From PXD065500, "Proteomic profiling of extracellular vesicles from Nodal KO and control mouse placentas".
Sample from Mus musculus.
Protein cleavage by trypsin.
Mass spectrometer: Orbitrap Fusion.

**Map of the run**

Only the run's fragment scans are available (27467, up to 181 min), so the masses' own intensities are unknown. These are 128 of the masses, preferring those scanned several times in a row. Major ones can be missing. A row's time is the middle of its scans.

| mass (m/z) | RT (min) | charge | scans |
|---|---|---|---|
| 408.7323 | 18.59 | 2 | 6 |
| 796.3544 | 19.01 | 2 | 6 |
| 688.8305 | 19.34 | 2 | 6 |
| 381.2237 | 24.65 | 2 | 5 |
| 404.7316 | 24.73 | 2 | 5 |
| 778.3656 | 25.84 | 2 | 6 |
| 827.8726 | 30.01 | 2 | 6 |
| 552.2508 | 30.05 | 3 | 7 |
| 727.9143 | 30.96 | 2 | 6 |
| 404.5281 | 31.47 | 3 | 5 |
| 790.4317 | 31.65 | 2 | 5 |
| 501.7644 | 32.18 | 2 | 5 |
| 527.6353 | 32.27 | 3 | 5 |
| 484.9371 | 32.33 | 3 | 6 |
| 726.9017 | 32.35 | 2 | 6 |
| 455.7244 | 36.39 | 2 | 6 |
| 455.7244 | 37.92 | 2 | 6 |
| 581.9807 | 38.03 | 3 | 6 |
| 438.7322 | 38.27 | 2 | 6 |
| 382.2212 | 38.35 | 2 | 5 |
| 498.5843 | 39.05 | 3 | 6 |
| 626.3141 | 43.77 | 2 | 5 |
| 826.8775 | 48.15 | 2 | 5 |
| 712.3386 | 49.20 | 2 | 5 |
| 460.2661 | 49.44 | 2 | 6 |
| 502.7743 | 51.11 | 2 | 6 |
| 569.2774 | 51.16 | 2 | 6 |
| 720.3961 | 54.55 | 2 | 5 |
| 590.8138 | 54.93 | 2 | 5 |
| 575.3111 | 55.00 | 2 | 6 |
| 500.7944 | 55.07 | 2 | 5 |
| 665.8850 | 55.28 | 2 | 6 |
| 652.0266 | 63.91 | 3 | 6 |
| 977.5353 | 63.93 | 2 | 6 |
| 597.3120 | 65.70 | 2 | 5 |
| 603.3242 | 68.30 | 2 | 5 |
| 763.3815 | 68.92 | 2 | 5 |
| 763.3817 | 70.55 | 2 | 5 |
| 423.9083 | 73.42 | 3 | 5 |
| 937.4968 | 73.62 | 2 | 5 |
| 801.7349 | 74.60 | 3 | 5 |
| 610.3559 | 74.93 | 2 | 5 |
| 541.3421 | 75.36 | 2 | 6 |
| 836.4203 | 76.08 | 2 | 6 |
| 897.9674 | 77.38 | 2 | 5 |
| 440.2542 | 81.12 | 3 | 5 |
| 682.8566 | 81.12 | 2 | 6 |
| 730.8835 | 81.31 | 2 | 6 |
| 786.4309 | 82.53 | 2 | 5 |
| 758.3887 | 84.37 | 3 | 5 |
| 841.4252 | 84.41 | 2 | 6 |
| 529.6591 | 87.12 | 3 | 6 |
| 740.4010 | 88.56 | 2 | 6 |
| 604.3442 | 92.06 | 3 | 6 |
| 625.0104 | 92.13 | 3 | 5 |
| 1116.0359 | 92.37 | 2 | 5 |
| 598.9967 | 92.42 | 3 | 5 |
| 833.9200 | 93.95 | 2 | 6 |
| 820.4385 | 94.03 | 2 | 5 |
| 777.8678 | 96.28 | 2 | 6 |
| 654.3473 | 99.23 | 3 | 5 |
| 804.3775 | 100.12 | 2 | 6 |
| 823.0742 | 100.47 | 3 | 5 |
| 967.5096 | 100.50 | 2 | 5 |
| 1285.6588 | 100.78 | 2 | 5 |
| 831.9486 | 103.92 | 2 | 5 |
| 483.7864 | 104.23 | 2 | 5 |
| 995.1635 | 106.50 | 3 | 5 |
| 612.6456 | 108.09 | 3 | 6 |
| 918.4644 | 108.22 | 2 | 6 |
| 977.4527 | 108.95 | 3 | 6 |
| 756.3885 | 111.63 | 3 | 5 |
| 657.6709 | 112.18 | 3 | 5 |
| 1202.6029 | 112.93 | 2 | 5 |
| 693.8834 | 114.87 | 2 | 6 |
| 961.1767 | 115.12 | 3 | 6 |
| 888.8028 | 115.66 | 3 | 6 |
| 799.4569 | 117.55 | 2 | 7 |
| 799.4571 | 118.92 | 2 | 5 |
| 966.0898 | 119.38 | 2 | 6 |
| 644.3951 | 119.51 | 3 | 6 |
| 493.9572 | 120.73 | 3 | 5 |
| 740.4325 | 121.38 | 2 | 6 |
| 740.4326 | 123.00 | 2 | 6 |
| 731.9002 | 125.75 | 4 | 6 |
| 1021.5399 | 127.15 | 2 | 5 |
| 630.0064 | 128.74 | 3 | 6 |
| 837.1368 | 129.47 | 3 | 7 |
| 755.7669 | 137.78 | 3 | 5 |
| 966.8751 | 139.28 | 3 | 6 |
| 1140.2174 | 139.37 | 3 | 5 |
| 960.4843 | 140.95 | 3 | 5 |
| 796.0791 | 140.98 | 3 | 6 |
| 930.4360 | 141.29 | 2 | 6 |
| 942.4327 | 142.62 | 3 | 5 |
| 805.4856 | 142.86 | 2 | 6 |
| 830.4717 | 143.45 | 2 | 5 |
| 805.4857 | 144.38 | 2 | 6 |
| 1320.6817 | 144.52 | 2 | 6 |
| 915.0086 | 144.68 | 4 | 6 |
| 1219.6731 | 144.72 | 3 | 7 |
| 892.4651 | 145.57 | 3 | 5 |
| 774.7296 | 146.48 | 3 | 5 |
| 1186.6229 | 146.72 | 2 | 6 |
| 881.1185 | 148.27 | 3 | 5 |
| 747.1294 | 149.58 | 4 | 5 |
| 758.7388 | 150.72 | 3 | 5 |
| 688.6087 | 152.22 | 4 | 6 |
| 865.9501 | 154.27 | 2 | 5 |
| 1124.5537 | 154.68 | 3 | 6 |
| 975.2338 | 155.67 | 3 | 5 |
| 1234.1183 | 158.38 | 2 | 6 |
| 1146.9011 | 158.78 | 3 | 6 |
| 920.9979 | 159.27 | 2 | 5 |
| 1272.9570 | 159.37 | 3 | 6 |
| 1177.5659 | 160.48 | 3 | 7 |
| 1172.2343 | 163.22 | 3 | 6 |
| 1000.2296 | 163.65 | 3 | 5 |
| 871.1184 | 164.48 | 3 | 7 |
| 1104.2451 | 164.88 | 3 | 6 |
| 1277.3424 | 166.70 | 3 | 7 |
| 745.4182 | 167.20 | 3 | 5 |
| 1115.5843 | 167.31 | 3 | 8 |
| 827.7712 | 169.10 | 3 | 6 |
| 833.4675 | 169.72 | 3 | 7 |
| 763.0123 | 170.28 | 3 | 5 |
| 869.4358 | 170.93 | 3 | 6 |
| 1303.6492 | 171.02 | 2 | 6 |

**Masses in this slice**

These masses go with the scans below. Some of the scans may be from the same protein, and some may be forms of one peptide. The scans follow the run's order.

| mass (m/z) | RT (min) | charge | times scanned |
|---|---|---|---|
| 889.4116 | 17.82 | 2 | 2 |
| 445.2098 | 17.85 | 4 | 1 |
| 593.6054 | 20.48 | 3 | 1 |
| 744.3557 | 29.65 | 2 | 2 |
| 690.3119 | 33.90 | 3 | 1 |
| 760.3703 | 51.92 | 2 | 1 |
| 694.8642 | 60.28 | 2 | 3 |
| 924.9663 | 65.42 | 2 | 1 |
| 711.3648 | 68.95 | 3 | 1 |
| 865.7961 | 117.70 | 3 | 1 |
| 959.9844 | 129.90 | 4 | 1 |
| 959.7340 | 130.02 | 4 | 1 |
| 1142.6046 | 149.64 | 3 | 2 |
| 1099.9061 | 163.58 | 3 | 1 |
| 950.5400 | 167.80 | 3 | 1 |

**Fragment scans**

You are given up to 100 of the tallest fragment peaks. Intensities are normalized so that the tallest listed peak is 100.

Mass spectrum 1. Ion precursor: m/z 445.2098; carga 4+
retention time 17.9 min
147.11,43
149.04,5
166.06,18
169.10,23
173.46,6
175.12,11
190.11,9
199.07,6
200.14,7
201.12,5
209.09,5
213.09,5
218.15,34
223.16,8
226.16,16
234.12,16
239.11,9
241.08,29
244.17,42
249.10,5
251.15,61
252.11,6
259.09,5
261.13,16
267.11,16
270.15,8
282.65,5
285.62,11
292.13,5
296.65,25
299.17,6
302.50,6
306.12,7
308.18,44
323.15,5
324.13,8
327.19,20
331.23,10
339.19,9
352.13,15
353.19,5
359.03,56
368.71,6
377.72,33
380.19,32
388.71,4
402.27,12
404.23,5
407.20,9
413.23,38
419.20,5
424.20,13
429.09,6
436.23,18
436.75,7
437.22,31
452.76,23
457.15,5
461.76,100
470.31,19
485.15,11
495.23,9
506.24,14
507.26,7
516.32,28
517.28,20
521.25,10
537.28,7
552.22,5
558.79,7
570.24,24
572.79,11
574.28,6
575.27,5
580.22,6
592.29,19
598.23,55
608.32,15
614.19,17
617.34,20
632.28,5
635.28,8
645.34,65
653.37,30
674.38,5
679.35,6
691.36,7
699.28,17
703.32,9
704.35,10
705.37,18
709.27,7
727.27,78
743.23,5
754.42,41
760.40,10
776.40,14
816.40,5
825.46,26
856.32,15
Peptide matches: {"IHEGC[+58.0055]EEPATHNALAK": 0.90}
From: Clathrin heavy chain 1 (Cltc, Q68FD5)
Labelled peaks: 147.11 = y(1)+ | 218.15 = y(2)+ | 331.23 = y(3)+ | 402.27 = y(4)+ | 516.32 = y(5)+ | 653.37 = y(6)+ | 327.19 = y(6)++ | 754.42 = y(7)+ | 377.72 = y(7)++ | 825.46 = y(8)+ | 413.23 = y(8)++ | 461.76 = y(9)++ | 308.18 = y(9)+++ | 251.15 = b(2)+ | 380.19 = b(3)+ | 437.22 = b(4)+ | 598.23 = b(5)+ | 727.27 = b(6)+ | 856.32 = b(7)+ | 200.14 = y(2)-H2O+ | 201.12 = y(2)-NH3+ | 368.71 = y(7)-H2O++ | 404.23 = y(8)-H2O++ | 452.76 = y(9)-H2O++ | 517.28 = y(10)-H2O++ | 419.20 = b(4)-H2O+ | 580.22 = b(5)-H2O+ | 709.27 = b(6)-H2O+ | 223.16 = a(2)+ | 570.24 = a(5)+ | 699.28 = a(6)+ | 169.10 = internal-PA | 239.11 = internal-TH | 241.08 = internal-EE-H2O | 249.10 = internal-HE-H2O | 252.11 = internal-HN | 259.09 = internal-EE | 267.11 = internal-HE | 270.15 = internal-PAT | 299.17 = internal-NAL | 306.12 = internal-HEG-H2O | 323.15 = internal-HNA | 324.13 = internal-HEG | 407.20 = internal-PATH | 424.20 = internal-ATHN | 436.23 = internal-HNAL | 485.15 = internal-HEGC[+58.0055] | 521.25 = internal-PATHN | 592.29 = internal-PATHNA

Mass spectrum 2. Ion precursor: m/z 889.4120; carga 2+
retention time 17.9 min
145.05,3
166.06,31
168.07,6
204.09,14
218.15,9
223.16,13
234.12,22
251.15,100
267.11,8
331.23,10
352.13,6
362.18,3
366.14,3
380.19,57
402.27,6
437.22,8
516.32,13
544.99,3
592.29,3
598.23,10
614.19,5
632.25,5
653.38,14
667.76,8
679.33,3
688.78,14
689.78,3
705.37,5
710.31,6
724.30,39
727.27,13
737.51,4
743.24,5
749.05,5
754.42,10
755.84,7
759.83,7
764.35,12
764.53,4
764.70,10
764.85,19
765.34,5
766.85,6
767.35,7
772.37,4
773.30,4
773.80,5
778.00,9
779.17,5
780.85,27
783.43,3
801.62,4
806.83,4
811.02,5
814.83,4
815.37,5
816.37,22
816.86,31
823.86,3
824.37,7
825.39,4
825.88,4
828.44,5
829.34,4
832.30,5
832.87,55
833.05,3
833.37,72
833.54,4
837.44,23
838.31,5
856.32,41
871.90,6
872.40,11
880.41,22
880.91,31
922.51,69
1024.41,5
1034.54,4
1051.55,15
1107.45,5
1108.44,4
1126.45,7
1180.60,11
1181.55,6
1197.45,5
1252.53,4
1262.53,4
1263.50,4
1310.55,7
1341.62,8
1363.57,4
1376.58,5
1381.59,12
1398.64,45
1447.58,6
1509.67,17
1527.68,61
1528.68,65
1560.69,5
Same neutral mass as scan 1, in a different charge state and at about the same time. The peaks in common include scan 1's b(6)+, b(7)+, y(2)+, y(3)+, y(4)+, y(5)+, y(6)+ and y(7)+.
Peptide matches: {"IHEGC[+58.0055]EEPATHNALAK": 0.90}
From: Clathrin heavy chain 1 (Cltc, Q68FD5)
Labelled peaks: 218.15 = y(2)+ | 331.23 = y(3)+ | 402.27 = y(4)+ | 516.32 = y(5)+ | 653.38 = y(6)+ | 754.42 = y(7)+ | 922.51 = y(9)+ | 1051.55 = y(10)+ | 1180.60 = y(11)+ | 1341.62 = y(12)+ | 1398.64 = y(13)+ | 1527.68 = y(14)+ | 764.35 = y(14)++ | 832.87 = y(15)++ | 251.15 = b(2)+ | 380.19 = b(3)+ | 437.22 = b(4)+ | 598.23 = b(5)+ | 727.27 = b(6)+ | 856.32 = b(7)+ | 1024.41 = b(9)+ | 1262.53 = b(11)+ | 1376.58 = b(12)+ | 688.78 = b(12)++ | 724.30 = b(13)++ | 1560.69 = b(14)+ | 780.85 = b(14)++ | 816.37 = b(15)++ | 1034.54 = y(10)-NH3+ | 1509.67 = y(14)-H2O+ | 755.84 = y(14)-NH3++ | 823.86 = y(15)-H2O++ | 824.37 = y(15)-NH3++ | 362.18 = b(3)-H2O+ | 838.31 = b(7)-H2O+ | 1107.45 = b(10)-H2O+ | 223.16 = a(2)+ | 880.41 = precursor-H2O++ | 880.91 = precursor-NH3++ | 267.11 = internal-HE | 592.29 = internal-PATHNA | 764.85 = y(14)++ M+1 | 765.34 = y(14)++ M+2 | 816.86 = b(15)++ M+1 | 833.37 = y(15)++ M+1 | 1108.44 = b(10)-H2O+ M+1 | 1528.68 = y(14)+ M+1

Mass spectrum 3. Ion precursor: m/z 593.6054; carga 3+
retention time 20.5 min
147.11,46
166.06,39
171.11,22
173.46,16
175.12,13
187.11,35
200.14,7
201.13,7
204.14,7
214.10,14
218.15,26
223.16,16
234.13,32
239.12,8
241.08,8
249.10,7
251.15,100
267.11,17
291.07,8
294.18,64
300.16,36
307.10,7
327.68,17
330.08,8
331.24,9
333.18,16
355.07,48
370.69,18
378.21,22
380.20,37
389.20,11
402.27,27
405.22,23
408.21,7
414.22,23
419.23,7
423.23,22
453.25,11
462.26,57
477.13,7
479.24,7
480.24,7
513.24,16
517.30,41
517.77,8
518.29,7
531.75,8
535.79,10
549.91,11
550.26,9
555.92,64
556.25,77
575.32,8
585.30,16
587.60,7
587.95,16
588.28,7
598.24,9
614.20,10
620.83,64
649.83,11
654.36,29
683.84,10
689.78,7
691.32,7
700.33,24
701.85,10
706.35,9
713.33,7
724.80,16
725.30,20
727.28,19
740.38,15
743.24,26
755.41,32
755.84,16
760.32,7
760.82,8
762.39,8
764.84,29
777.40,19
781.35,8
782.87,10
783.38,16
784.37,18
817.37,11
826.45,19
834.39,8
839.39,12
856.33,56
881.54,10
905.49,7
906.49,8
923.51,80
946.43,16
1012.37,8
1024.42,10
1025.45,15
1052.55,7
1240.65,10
Relative to scan 1, this peptide measures about 0.98 Da heavier. The peaks in common include that scan's b(3)+, b(5)+, b(6)+, b(7)+, y(1)+, y(2)+, y(3)+ and y(4)+. Moved by the same mass, divided by the ion's charge: scan 1's y(5)+ to 517.30, y(6)+ to 654.36, y(6)++ to 327.68, y(7)+ to 755.41, y(7)++ to 378.21.
Peptide matches: {"IHEGC[+58.0055]EEPATHN[+0.9840]ALAK": 0.90}
From: Clathrin heavy chain 1 (Cltc, Q68FD5)
Labelled peaks: 147.11 = y(1)+ | 218.15 = y(2)+ | 331.24 = y(3)+ | 402.27 = y(4)+ | 517.30 = y(5)+ | 654.36 = y(6)+ | 327.68 = y(6)++ | 755.41 = y(7)+ | 378.21 = y(7)++ | 826.45 = y(8)+ | 923.51 = y(9)+ | 462.26 = y(9)++ | 1052.55 = y(10)+ | 700.33 = y(13)++ | 764.84 = y(14)++ | 555.92 = y(15)+++ | 251.15 = b(2)+ | 380.20 = b(3)+ | 598.24 = b(5)+ | 727.28 = b(6)+ | 856.33 = b(7)+ | 1024.42 = b(9)+ | 724.80 = b(13)++ | 781.35 = b(14)++ | 200.14 = y(2)-H2O+ | 201.13 = y(2)-NH3+ | 405.22 = y(8)-NH3++ | 905.49 = y(9)-H2O+ | 453.25 = y(9)-H2O++ | 517.77 = y(10)-H2O++ | 691.32 = y(13)-H2O++ | 755.84 = y(14)-H2O++ | 223.16 = a(2)+ | 587.60 = precursor-H2O+++ | 239.12 = internal-TH | 249.10 = internal-HE-H2O | 267.11 = internal-HE | 291.07 = internal-C[+58.0055]E | 300.16 = internal-N[+0.9840]AL | 477.13 = internal-EGC[+58.0055]E | 556.25 = y(15)+++ M+1 | 725.30 = b(13)++ M+1 | 906.49 = y(9)-H2O+ M+1

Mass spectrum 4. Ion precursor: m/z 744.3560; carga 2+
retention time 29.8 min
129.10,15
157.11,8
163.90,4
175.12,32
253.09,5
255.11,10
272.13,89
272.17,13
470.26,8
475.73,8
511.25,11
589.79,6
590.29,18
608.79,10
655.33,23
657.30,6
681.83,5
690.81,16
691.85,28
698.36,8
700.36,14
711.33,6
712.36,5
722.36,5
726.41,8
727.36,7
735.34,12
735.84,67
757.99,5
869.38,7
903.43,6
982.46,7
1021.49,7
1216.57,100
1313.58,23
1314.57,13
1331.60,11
Peptide matches: {"RDPHLAC[+58.0055]VAYER": 0.90}
From: Clathrin heavy chain 1 (Cltc, Q68FD5)
Labelled peaks: 175.12 = y(1)+ | 869.38 = y(7)+ | 982.46 = y(8)+ | 1216.57 = y(10)+ | 608.79 = y(10)++ | 1331.60 = y(11)+ | 272.13 = b(2)+ | 475.73 = b(8)++ | 1021.49 = b(9)+ | 511.25 = b(9)++ | 1313.58 = b(11)+ | 657.30 = b(11)++ | 157.11 = y(1)-H2O+ | 1314.57 = y(11)-NH3+ | 255.11 = b(2)-NH3+ | 735.34 = precursor-H2O++ | 735.84 = precursor-NH3++

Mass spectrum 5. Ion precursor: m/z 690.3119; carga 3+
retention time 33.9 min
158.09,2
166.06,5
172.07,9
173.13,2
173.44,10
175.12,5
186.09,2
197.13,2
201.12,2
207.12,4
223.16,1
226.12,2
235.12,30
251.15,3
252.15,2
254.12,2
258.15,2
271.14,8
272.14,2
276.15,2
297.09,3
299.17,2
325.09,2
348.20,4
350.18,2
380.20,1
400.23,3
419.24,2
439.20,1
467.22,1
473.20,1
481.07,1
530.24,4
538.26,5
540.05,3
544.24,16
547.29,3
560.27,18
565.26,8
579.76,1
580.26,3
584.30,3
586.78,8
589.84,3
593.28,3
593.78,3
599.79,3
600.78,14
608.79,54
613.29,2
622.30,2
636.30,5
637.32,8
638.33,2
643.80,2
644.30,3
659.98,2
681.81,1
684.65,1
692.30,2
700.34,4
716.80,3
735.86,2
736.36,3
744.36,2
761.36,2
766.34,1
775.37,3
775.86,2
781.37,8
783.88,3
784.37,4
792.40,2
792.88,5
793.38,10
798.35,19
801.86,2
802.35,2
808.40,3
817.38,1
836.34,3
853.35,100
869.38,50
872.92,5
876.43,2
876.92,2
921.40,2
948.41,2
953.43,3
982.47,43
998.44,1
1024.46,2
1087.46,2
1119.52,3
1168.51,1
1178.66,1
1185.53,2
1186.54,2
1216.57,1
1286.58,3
Against scan 4, the neutral mass is about 581.22 Da heavier. Shared peaks include that scan's y(1)+, y(7)+, y(8)+, y(10)+ and y(10)++. Moved by the same mass, divided by the ion's charge: scan 4's b(2)+ to 853.35 (b(6)+ here), b(8)++ to 766.34 (b(12)++ here), b(9)++ to 801.86 (b(13)++ here).
Peptide matches: {"YC[+58.0055]EKRDPHLAC[+58.0055]VAYER": 0.90}
From: Clathrin heavy chain 1 (Cltc, Q68FD5)
Labelled peaks: 175.12 = y(1)+ | 467.22 = y(3)+ | 538.26 = y(4)+ | 798.35 = y(6)+ | 869.38 = y(7)+ | 982.47 = y(8)+ | 1119.52 = y(9)+ | 560.27 = y(9)++ | 1216.57 = y(10)+ | 608.79 = y(10)++ | 744.36 = y(12)++ | 808.40 = y(13)++ | 872.92 = y(14)++ | 953.43 = y(15)++ | 325.09 = b(2)+ | 853.35 = b(6)+ | 1087.46 = b(8)+ | 544.24 = b(8)++ | 600.78 = b(9)++ | 636.30 = b(10)++ | 716.80 = b(11)++ | 766.34 = b(12)++ | 801.86 = b(13)++ | 158.09 = y(1)-NH3+ | 599.79 = y(10)-H2O++ | 297.09 = a(2)+ | 207.12 = internal-PH-CO | 223.16 = internal-HL-CO | 235.12 = internal-PH | 251.15 = internal-HL | 258.15 = internal-EK | 272.14 = internal-RD | 348.20 = internal-PHL | 400.23 = internal-KRD | 419.24 = internal-PHLA | 580.26 = internal-PHLAC[+58.0055] | 802.35 = b(13)++ M+1

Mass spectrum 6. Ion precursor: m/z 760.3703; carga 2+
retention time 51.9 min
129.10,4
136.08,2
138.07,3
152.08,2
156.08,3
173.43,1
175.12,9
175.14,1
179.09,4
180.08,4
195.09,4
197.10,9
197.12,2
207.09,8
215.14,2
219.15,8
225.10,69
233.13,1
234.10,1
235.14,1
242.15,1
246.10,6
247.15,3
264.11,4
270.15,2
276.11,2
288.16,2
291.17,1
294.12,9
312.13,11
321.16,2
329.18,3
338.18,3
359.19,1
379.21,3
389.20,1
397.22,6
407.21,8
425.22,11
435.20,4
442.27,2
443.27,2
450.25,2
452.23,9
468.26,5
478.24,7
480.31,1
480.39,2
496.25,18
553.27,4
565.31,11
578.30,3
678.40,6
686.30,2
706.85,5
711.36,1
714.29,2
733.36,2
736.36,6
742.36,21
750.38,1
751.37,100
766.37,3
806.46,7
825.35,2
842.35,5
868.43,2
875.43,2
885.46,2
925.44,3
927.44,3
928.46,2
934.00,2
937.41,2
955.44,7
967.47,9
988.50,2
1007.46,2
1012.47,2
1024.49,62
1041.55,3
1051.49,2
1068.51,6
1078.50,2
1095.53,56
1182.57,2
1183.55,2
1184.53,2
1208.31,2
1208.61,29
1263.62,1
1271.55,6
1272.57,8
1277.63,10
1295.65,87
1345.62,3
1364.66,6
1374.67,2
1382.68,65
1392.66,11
Peptide matches: {"HSSLAGC[+58.0055]QIINYR": 0.90}
From: Clathrin heavy chain 1 (Cltc, Q68FD5)
Labelled peaks: 175.12 = y(1)+ | 338.18 = y(2)+ | 452.23 = y(3)+ | 565.31 = y(4)+ | 678.40 = y(5)+ | 806.46 = y(6)+ | 967.47 = y(7)+ | 1024.49 = y(8)+ | 1095.53 = y(9)+ | 1208.61 = y(10)+ | 1295.65 = y(11)+ | 1382.68 = y(12)+ | 225.10 = b(2)+ | 312.13 = b(3)+ | 425.22 = b(4)+ | 496.25 = b(5)+ | 553.27 = b(6)+ | 714.29 = b(7)+ | 842.35 = b(8)+ | 955.44 = b(9)+ | 1068.51 = b(10)+ | 1182.57 = b(11)+ | 1345.62 = b(12)+ | 321.16 = y(2)-NH3+ | 435.20 = y(3)-NH3+ | 1007.46 = y(8)-NH3+ | 1078.50 = y(9)-NH3+ | 1277.63 = y(11)-H2O+ | 1364.66 = y(12)-H2O+ | 207.09 = b(2)-H2O+ | 294.12 = b(3)-H2O+ | 407.21 = b(4)-H2O+ | 478.24 = b(5)-H2O+ | 1051.49 = b(10)-NH3+ | 197.10 = a(2)+ | 397.22 = a(4)+ | 468.26 = a(5)+ | 686.30 = a(7)+ | 927.44 = a(9)+ | 751.37 = precursor-H2O++ | 242.15 = internal-QI | 270.15 = internal-SSL-H2O | 288.16 = internal-SSL | 329.18 = internal-SLAG | 359.19 = internal-SSLA | 136.08 = immonium Y | 1183.55 = b(11)+ M+1

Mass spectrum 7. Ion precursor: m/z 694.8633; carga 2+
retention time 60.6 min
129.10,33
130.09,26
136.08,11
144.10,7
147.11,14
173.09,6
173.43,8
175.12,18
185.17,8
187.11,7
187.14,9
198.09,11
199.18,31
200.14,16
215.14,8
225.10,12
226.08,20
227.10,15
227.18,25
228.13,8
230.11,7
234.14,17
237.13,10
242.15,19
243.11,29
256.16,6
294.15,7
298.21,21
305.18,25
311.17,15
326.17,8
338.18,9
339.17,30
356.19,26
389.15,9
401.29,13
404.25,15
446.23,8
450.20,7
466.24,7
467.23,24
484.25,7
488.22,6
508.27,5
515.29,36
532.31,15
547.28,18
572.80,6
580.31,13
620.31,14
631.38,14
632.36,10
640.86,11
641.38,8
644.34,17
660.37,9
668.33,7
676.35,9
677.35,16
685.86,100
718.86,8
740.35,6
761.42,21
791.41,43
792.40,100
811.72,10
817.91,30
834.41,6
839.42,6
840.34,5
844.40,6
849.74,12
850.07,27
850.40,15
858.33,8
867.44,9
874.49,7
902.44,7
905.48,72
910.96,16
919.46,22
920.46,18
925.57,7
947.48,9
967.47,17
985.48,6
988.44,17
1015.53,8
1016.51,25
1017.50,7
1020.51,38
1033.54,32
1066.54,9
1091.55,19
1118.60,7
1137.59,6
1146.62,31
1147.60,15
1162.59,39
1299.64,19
Peptide matches: {"QNLQIC[+58.0055]VQVASK": 0.90}
From: Clathrin heavy chain 1 (Cltc, Q68FD5)
Labelled peaks: 147.11 = y(1)+ | 234.14 = y(2)+ | 305.18 = y(3)+ | 404.25 = y(4)+ | 532.31 = y(5)+ | 631.38 = y(6)+ | 792.40 = y(7)+ | 905.48 = y(8)+ | 1033.54 = y(9)+ | 1146.62 = y(10)+ | 243.11 = b(2)+ | 356.19 = b(3)+ | 484.25 = b(4)+ | 985.48 = b(8)+ | 129.10 = y(1)-H2O+ | 130.09 = y(1)-NH3+ | 1015.53 = y(9)-H2O+ | 1016.51 = y(9)-NH3+ | 508.27 = y(9)-H2O++ | 225.10 = b(2)-H2O+ | 226.08 = b(2)-NH3+ | 338.18 = b(3)-H2O+ | 339.17 = b(3)-NH3+ | 466.24 = b(4)-H2O+ | 467.23 = b(4)-NH3+ | 580.31 = b(5)-NH3+ | 740.35 = b(6)-H2O+ | 839.42 = b(7)-H2O+ | 967.47 = b(8)-H2O+ | 1066.54 = b(9)-H2O+ | 685.86 = precursor-H2O++ | 200.14 = internal-NL-CO | 228.13 = internal-NL | 242.15 = internal-LQ | 389.15 = internal-C[+58.0055]VQ | 488.22 = internal-C[+58.0055]VQV | 1017.50 = y(9)-NH3+ M+1

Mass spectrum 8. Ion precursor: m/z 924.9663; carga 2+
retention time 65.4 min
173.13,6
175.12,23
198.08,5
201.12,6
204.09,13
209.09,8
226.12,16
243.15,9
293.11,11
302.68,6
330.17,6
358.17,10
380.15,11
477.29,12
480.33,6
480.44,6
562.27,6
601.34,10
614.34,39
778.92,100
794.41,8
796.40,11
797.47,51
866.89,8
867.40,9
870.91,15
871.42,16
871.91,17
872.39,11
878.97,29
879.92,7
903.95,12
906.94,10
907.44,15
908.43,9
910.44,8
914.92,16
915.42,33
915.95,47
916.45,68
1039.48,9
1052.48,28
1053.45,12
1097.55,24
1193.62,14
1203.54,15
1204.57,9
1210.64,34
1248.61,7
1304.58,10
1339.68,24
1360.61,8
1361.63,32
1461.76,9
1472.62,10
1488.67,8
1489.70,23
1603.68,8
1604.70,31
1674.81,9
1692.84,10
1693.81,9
Peptide matches: {"YESLELC[+58.0055]RPVLQQGR": 0.90}
From: Clathrin heavy chain 1 (Cltc, Q68FD5)
Labelled peaks: 175.12 = y(1)+ | 601.34 = y(5)+ | 797.47 = y(7)+ | 477.29 = y(8)++ | 614.34 = y(10)++ | 778.92 = y(13)++ | 293.11 = b(2)+ | 380.15 = b(3)+ | 1052.48 = b(8)+ | 1248.61 = b(10)+ | 1489.70 = b(12)+ | 1674.81 = b(14)+ | 1097.55 = y(9)-NH3+ | 1210.64 = y(10)-NH3+ | 1339.68 = y(11)-NH3+ | 1461.76 = a(12)+ | 915.95 = precursor-H2O++ | 916.45 = precursor-NH3++ | 173.13 = internal-SL-CO | 201.12 = internal-SL | 330.17 = internal-ESL

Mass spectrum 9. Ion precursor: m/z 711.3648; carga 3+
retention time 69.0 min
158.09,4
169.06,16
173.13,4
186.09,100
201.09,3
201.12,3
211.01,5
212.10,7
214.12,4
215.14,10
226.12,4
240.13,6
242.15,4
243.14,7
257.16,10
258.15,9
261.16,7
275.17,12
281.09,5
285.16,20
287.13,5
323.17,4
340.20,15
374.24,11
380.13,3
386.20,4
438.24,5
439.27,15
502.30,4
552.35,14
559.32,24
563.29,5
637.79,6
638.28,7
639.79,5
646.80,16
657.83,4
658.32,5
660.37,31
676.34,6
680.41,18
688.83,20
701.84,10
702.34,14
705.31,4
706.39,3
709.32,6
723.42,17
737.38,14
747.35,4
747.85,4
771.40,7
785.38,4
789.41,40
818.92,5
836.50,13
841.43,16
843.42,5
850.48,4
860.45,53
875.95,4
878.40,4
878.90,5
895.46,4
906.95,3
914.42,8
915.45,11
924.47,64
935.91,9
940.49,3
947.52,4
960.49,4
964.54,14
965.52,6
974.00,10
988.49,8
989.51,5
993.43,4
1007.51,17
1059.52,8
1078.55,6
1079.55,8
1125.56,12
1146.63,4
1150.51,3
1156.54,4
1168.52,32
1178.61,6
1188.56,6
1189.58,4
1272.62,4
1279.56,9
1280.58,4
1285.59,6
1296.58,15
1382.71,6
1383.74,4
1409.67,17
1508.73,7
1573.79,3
Peptide matches: {"ANVPNKVIQC[+58.0055]FAETGQVQK": 0.90}
From: Clathrin heavy chain 1 (Cltc, Q68FD5)
Labelled peaks: 275.17 = y(2)+ | 374.24 = y(3)+ | 502.30 = y(4)+ | 559.32 = y(5)+ | 660.37 = y(6)+ | 789.41 = y(7)+ | 860.45 = y(8)+ | 1007.51 = y(9)+ | 1168.52 = y(10)+ | 1296.58 = y(11)+ | 1409.67 = y(12)+ | 1508.73 = y(13)+ | 818.92 = y(14)++ | 875.95 = y(15)++ | 924.47 = y(16)++ | 974.00 = y(17)++ | 186.09 = b(2)+ | 285.16 = b(3)+ | 723.42 = b(7)+ | 836.50 = b(8)+ | 964.54 = b(9)+ | 1125.56 = b(10)+ | 563.29 = b(10)++ | 1272.62 = b(11)+ | 1573.79 = b(14)+ | 258.15 = y(2)-NH3+ | 243.14 = y(4)-NH3++ | 771.40 = y(7)-H2O+ | 386.20 = y(7)-H2O++ | 843.42 = y(8)-NH3+ | 989.51 = y(9)-H2O+ | 1150.51 = y(10)-H2O+ | 1279.56 = y(11)-NH3+ | 639.79 = y(11)-H2O++ | 915.45 = y(16)-H2O++ | 169.06 = b(2)-NH3+ | 706.39 = b(7)-NH3+ | 947.52 = b(9)-NH3+ | 158.09 = a(2)+ | 257.16 = a(3)+ | 201.09 = internal-AE | 212.10 = internal-PN | 214.12 = internal-NV | 242.15 = internal-IQ | 287.13 = internal-TGQ | 340.20 = internal-PNK | 380.13 = internal-C[+58.0055]FA | 439.27 = internal-VPNK | 552.35 = internal-PNKVI | 680.41 = internal-PNKVIQ | 1280.58 = y(11)-NH3+ M+1

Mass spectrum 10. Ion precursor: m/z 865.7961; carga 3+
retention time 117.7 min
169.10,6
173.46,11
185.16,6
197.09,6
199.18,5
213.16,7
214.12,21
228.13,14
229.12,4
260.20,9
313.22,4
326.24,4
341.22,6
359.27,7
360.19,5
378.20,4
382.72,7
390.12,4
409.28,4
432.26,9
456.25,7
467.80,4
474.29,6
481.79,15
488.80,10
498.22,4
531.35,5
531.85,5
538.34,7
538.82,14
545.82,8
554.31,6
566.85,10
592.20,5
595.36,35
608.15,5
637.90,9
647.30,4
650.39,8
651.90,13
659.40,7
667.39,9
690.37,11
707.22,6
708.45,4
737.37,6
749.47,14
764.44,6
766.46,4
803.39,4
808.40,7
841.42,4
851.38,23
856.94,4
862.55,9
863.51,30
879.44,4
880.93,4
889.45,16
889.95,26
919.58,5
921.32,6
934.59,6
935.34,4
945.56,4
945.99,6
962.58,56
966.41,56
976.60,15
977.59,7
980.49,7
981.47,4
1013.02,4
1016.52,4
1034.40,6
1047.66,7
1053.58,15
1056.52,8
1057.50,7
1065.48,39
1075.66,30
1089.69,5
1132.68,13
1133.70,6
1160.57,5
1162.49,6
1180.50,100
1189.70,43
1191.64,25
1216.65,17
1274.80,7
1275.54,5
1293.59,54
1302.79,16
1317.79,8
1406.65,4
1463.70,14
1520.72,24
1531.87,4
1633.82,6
Peptide matches: {"VNPSRLPVVIGGLLDVDC[+58.0055]SEDVIK": 0.90}
From: Clathrin heavy chain 1 (Cltc, Q68FD5)
Labelled peaks: 260.20 = y(2)+ | 359.27 = y(3)+ | 474.29 = y(4)+ | 690.37 = y(6)+ | 851.38 = y(7)+ | 966.41 = y(8)+ | 1065.48 = y(9)+ | 1180.50 = y(10)+ | 1293.59 = y(11)+ | 647.30 = y(11)++ | 1463.70 = y(13)+ | 1520.72 = y(14)+ | 1191.64 = y(22)++ | 214.12 = b(2)+ | 667.39 = b(6)+ | 764.44 = b(7)+ | 382.72 = b(7)++ | 863.51 = b(8)+ | 432.26 = b(8)++ | 962.58 = b(9)+ | 481.79 = b(9)++ | 1075.66 = b(10)+ | 538.34 = b(10)++ | 1132.68 = b(11)+ | 566.85 = b(11)++ | 1189.70 = b(12)+ | 595.36 = b(12)++ | 1302.79 = b(13)+ | 651.90 = b(13)++ | 1162.49 = y(10)-H2O+ | 808.40 = y(15)-H2O++ | 197.09 = b(2)-NH3+ | 945.56 = b(9)-NH3+ | 934.59 = a(9)+ | 1047.66 = a(10)+ | 1274.80 = a(13)+ | 185.16 = internal-VI-CO | 213.16 = internal-VI | 228.13 = internal-IGG | 229.12 = internal-LD | 341.22 = internal-IGGL | 409.28 = internal-LPVV | 650.39 = internal-PSRLPV | 1133.70 = b(11)+ M+1

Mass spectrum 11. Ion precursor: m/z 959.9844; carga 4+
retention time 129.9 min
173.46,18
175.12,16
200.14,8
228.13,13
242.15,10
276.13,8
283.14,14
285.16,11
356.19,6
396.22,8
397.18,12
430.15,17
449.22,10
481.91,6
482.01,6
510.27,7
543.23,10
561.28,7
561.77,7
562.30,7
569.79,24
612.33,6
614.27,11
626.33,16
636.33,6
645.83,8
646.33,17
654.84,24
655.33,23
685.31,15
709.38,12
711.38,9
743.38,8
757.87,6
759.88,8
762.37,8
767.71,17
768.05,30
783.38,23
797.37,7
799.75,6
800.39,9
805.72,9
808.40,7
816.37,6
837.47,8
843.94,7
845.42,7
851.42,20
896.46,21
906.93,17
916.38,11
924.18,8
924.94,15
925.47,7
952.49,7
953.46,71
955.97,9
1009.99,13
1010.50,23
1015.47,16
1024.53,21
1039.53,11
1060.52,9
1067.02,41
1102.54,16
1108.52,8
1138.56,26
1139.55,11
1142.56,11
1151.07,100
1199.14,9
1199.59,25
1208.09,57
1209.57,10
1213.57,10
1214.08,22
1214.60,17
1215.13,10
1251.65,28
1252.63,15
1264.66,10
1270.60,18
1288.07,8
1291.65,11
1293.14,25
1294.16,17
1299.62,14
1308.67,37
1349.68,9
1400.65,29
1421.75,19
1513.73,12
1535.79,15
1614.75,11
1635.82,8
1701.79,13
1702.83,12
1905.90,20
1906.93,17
Peptide matches: {"FQEHLQLQNLGINPANIGFSTLTMESDKFIC[+58.0055]IR isolated at M+1": 0.90}
From: Clathrin heavy chain 1 (Cltc, Q68FD5)
Labelled peaks: 175.12 = y(1)+ | 449.22 = y(3)+ | 562.30 = y(4)+ | 709.38 = y(5)+ | 837.47 = y(6)+ | 952.49 = y(7)+ | 1039.53 = y(8)+ | 1299.62 = y(10)+ | 1400.65 = y(11)+ | 1513.73 = y(12)+ | 1614.75 = y(13)+ | 1701.79 = y(14)+ | 851.42 = y(14)++ | 924.94 = y(15)++ | 1905.90 = y(16)+ | 953.46 = y(16)++ | 1009.99 = y(17)++ | 1067.02 = y(18)++ | 1102.54 = y(19)++ | 1151.07 = y(20)++ | 767.71 = y(20)+++ | 1208.09 = y(21)++ | 805.72 = y(21)+++ | 1293.14 = y(23)++ | 1349.68 = y(24)++ | 276.13 = b(2)+ | 655.33 = b(5)+ | 783.38 = b(6)+ | 896.46 = b(7)+ | 1024.53 = b(8)+ | 1138.56 = b(9)+ | 569.79 = b(9)++ | 1251.65 = b(10)+ | 626.33 = b(10)++ | 1308.67 = b(11)+ | 654.84 = b(11)++ | 1421.75 = b(12)+ | 711.38 = b(12)++ | 1535.79 = b(13)+ | 1142.56 = y(20)-NH3++ | 1199.59 = y(21)-NH3++ | 561.28 = b(9)-NH3++ | 1291.65 = b(11)-NH3+ | 645.83 = b(11)-H2O++ | 646.33 = b(11)-NH3++ | 759.88 = b(13)-NH3++ | 808.40 = b(14)-NH3++ | 843.94 = b(15)-NH3++ | 200.14 = internal-NL-CO | 228.13 = internal-NL | 242.15 = internal-LQ | 283.14 = internal-NPA | 285.16 = internal-NLG | 356.19 = internal-LQN | 396.22 = internal-INPA | 397.18 = internal-NPAN | 561.77 = b(9)-NH3++ M+1 | 768.05 = y(20)+++ M+1 | 1010.50 = y(17)++ M+1 | 1139.55 = b(9)+ M+1 | 1252.63 = b(10)+ M+1 | 1906.93 = y(16)+ M+1

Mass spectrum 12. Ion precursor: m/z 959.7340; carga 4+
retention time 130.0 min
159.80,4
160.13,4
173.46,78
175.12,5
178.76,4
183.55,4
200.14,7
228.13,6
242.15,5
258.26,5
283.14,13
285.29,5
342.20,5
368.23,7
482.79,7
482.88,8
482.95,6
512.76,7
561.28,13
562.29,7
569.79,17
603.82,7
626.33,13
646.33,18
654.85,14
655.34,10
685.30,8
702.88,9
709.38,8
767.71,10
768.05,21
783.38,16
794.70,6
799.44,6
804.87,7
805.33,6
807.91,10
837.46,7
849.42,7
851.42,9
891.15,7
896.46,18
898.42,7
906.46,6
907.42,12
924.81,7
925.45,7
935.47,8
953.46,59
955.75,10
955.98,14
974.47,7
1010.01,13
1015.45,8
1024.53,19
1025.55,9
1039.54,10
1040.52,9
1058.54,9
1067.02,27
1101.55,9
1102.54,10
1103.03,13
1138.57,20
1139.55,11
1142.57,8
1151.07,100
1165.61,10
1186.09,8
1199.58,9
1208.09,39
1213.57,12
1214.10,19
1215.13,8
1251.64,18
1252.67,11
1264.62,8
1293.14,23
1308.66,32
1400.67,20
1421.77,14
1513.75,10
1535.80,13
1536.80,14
Peptide matches: {"FQEHLQLQNLGINPANIGFSTLTMESDKFIC[+58.0055]IR": 0.90}
From: Clathrin heavy chain 1 (Cltc, Q68FD5)
Labelled peaks: 175.12 = y(1)+ | 562.29 = y(4)+ | 709.38 = y(5)+ | 837.46 = y(6)+ | 1039.54 = y(8)+ | 1400.67 = y(11)+ | 1513.75 = y(12)+ | 807.91 = y(13)++ | 851.42 = y(14)++ | 953.46 = y(16)++ | 1010.01 = y(17)++ | 1067.02 = y(18)++ | 1102.54 = y(19)++ | 1151.07 = y(20)++ | 767.71 = y(20)+++ | 1208.09 = y(21)++ | 1264.62 = y(22)++ | 1293.14 = y(23)++ | 655.34 = b(5)+ | 783.38 = b(6)+ | 896.46 = b(7)+ | 1024.53 = b(8)+ | 512.76 = b(8)++ | 1138.57 = b(9)+ | 569.79 = b(9)++ | 1251.64 = b(10)+ | 626.33 = b(10)++ | 1308.66 = b(11)+ | 654.85 = b(11)++ | 1421.77 = b(12)+ | 1535.80 = b(13)+ | 935.47 = y(7)-NH3+ | 1058.54 = y(18)-NH3++ | 1142.57 = y(20)-NH3++ | 1199.58 = y(21)-NH3++ | 561.28 = b(9)-NH3++ | 646.33 = b(11)-NH3++ | 702.88 = b(12)-NH3++ | 200.14 = internal-NL-CO | 228.13 = internal-NL | 242.15 = internal-LQ | 283.14 = internal-NPA | 768.05 = y(20)+++ M+1 | 1536.80 = b(13)+ M+1

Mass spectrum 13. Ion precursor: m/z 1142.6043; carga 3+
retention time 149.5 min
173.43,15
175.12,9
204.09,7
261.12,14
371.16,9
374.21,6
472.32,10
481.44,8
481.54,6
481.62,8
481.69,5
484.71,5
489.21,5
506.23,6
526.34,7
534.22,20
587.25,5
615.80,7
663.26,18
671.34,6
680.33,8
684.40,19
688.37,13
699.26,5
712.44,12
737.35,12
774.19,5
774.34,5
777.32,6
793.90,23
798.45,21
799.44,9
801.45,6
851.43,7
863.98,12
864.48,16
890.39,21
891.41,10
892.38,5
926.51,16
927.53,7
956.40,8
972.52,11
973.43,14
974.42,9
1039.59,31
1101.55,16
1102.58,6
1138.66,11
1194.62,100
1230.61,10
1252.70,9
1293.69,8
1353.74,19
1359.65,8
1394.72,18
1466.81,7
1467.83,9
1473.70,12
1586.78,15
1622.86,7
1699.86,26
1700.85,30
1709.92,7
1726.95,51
Peptide matches: {"KGQVLSVC[+58.0055]VEEENIIPYITNVLQNPDLALR": 0.90}
From: Clathrin heavy chain 1 (Cltc, Q68FD5)
Labelled peaks: 175.12 = y(1)+ | 472.32 = y(4)+ | 684.40 = y(6)+ | 798.45 = y(7)+ | 926.51 = y(8)+ | 1039.59 = y(9)+ | 1138.66 = y(10)+ | 1252.70 = y(11)+ | 1353.74 = y(12)+ | 1466.81 = y(13)+ | 1726.95 = y(15)+ | 863.98 = y(15)++ | 526.34 = b(5)+ | 712.44 = b(7)+ | 972.52 = b(9)+ | 1101.55 = b(10)+ | 1230.61 = b(11)+ | 615.80 = b(11)++ | 1359.65 = b(12)+ | 680.33 = b(12)++ | 1473.70 = b(13)+ | 737.35 = b(13)++ | 1586.78 = b(14)+ | 793.90 = b(14)++ | 1699.86 = b(15)+ | 1709.92 = y(15)-NH3+ | 261.12 = internal-PY | 374.21 = internal-IPY | 688.37 = internal-PYITNV | 799.44 = y(7)+ M+1 | 864.48 = y(15)++ M+1 | 927.53 = y(8)+ M+1 | 1102.58 = b(10)+ M+1 | 1467.83 = y(13)+ M+1 | 1700.85 = b(15)+ M+1

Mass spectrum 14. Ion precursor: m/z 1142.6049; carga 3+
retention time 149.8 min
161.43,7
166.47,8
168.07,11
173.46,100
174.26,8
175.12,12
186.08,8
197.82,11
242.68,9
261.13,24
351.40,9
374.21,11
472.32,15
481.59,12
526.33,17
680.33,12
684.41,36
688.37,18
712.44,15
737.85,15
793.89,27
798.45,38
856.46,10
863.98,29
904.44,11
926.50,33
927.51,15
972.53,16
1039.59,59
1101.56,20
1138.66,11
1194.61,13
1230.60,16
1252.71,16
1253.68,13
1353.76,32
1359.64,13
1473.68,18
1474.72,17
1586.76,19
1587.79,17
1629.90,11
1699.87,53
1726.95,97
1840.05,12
Same precursor as scan 13 and at about the same time. Recurring here: that scan's y(7)+, y(8)+, y(9)+, y(10)+, y(11)+, y(12)+, y(15)+ and y(15)++.
Peptide matches: {"KGQVLSVC[+58.0055]VEEENIIPYITNVLQNPDLALR": 0.90}
From: Clathrin heavy chain 1 (Cltc, Q68FD5)
Labelled peaks: 175.12 = y(1)+ | 472.32 = y(4)+ | 684.41 = y(6)+ | 798.45 = y(7)+ | 926.50 = y(8)+ | 1039.59 = y(9)+ | 1138.66 = y(10)+ | 1252.71 = y(11)+ | 1353.76 = y(12)+ | 1629.90 = y(14)+ | 1726.95 = y(15)+ | 863.98 = y(15)++ | 1840.05 = y(16)+ | 526.33 = b(5)+ | 712.44 = b(7)+ | 972.53 = b(9)+ | 1101.56 = b(10)+ | 1230.60 = b(11)+ | 1359.64 = b(12)+ | 680.33 = b(12)++ | 1473.68 = b(13)+ | 1586.76 = b(14)+ | 793.89 = b(14)++ | 1699.87 = b(15)+ | 261.13 = internal-PY | 374.21 = internal-IPY | 688.37 = internal-PYITNV | 927.51 = y(8)+ M+1

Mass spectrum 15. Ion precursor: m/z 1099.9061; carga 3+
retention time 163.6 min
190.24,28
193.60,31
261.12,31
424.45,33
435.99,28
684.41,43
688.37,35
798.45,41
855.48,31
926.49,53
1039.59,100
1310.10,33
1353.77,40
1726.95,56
Relative to scan 13, the neutral mass is about 128.09 Da lighter. The peaks in common include that scan's y(6)+, y(7)+, y(8)+, y(9)+ and y(15)+.
Peptide matches: {"GQVLSVC[+58.0055]VEEENIIPYITNVLQNPDLALR": 0.60}
From: Clathrin heavy chain 1 (Cltc, Q68FD5), if the peptide is right
Labelled peaks: 684.41 = y(6)+ | 798.45 = y(7)+ | 926.49 = y(8)+ | 1039.59 = y(9)+ | 1353.77 = y(12)+ | 1726.95 = y(15)+ | 855.48 = y(15)-NH3++ | 261.12 = internal-PY | 688.37 = internal-PYITNV

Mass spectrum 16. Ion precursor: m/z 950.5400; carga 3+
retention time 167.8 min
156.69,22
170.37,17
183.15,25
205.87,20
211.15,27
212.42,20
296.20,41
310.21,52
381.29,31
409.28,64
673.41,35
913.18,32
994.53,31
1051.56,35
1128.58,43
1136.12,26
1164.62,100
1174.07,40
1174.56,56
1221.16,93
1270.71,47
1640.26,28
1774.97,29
Peptide matches: {"LPVVIGGLLDVDC[+58.0055]SEDVIKNLILVVR": 0.60}
From: Clathrin heavy chain 1 (Cltc, Q68FD5), if the peptide is right
Labelled peaks: 994.53 = y(17)++ | 1136.12 = y(20)++ | 1164.62 = y(21)++ | 1221.16 = y(22)++ | 1270.71 = y(23)++ | 211.15 = b(2)+ | 310.21 = b(3)+ | 409.28 = b(4)+ | 183.15 = a(2)+ | 381.29 = a(4)+ | 296.20 = internal-PVV

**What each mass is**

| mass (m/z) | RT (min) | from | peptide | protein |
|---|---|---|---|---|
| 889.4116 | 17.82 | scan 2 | IHEGC[+58.0055]EEPATHNALAK | Cltc |
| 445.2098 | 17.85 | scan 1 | IHEGC[+58.0055]EEPATHNALAK | Cltc |
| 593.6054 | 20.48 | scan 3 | IHEGC[+58.0055]EEPATHN[+0.9840]ALAK | Cltc |
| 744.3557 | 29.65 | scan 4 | RDPHLAC[+58.0055]VAYER | Cltc |
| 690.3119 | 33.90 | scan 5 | YC[+58.0055]EKRDPHLAC[+58.0055]VAYER | Cltc |
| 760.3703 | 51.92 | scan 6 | HSSLAGC[+58.0055]QIINYR | Cltc |
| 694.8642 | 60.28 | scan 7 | QNLQIC[+58.0055]VQVASK | Cltc |
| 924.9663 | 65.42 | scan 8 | YESLELC[+58.0055]RPVLQQGR | Cltc |
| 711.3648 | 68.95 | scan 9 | ANVPNKVIQC[+58.0055]FAETGQVQK | Cltc |
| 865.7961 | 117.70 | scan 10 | VNPSRLPVVIGGLLDVDC[+58.0055]SEDVIK | Cltc |
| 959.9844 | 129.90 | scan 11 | FQEHLQLQNLGINPANIGFSTLTMESDKFIC[+58.0055]IR isolated at M+1 | Cltc |
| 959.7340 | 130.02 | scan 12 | FQEHLQLQNLGINPANIGFSTLTMESDKFIC[+58.0055]IR | Cltc |
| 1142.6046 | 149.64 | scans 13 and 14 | KGQVLSVC[+58.0055]VEEENIIPYITNVLQNPDLALR | Cltc |
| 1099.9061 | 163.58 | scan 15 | GQVLSVC[+58.0055]VEEENIIPYITNVLQNPDLALR (uncertain) | Cltc, if the peptide is right |
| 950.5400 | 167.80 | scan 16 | LPVVIGGLLDVDC[+58.0055]SEDVIKNLILVVR (uncertain) | Cltc, if the peptide is right |

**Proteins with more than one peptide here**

- Scans 1, 2, 3, 4, 5, 6, 7, 8, 9, 10, 11, 12, 13 and 14: 10 peptides of Clathrin heavy chain 1 (Cltc, Q68FD5). These scans cover residues 9-41, 145-157, 321-350, 430-444, 482-500, 677-688, 807-830, 866-881 and 908-923 of its 1675 residues. Scans 15 and 16 may belong here too.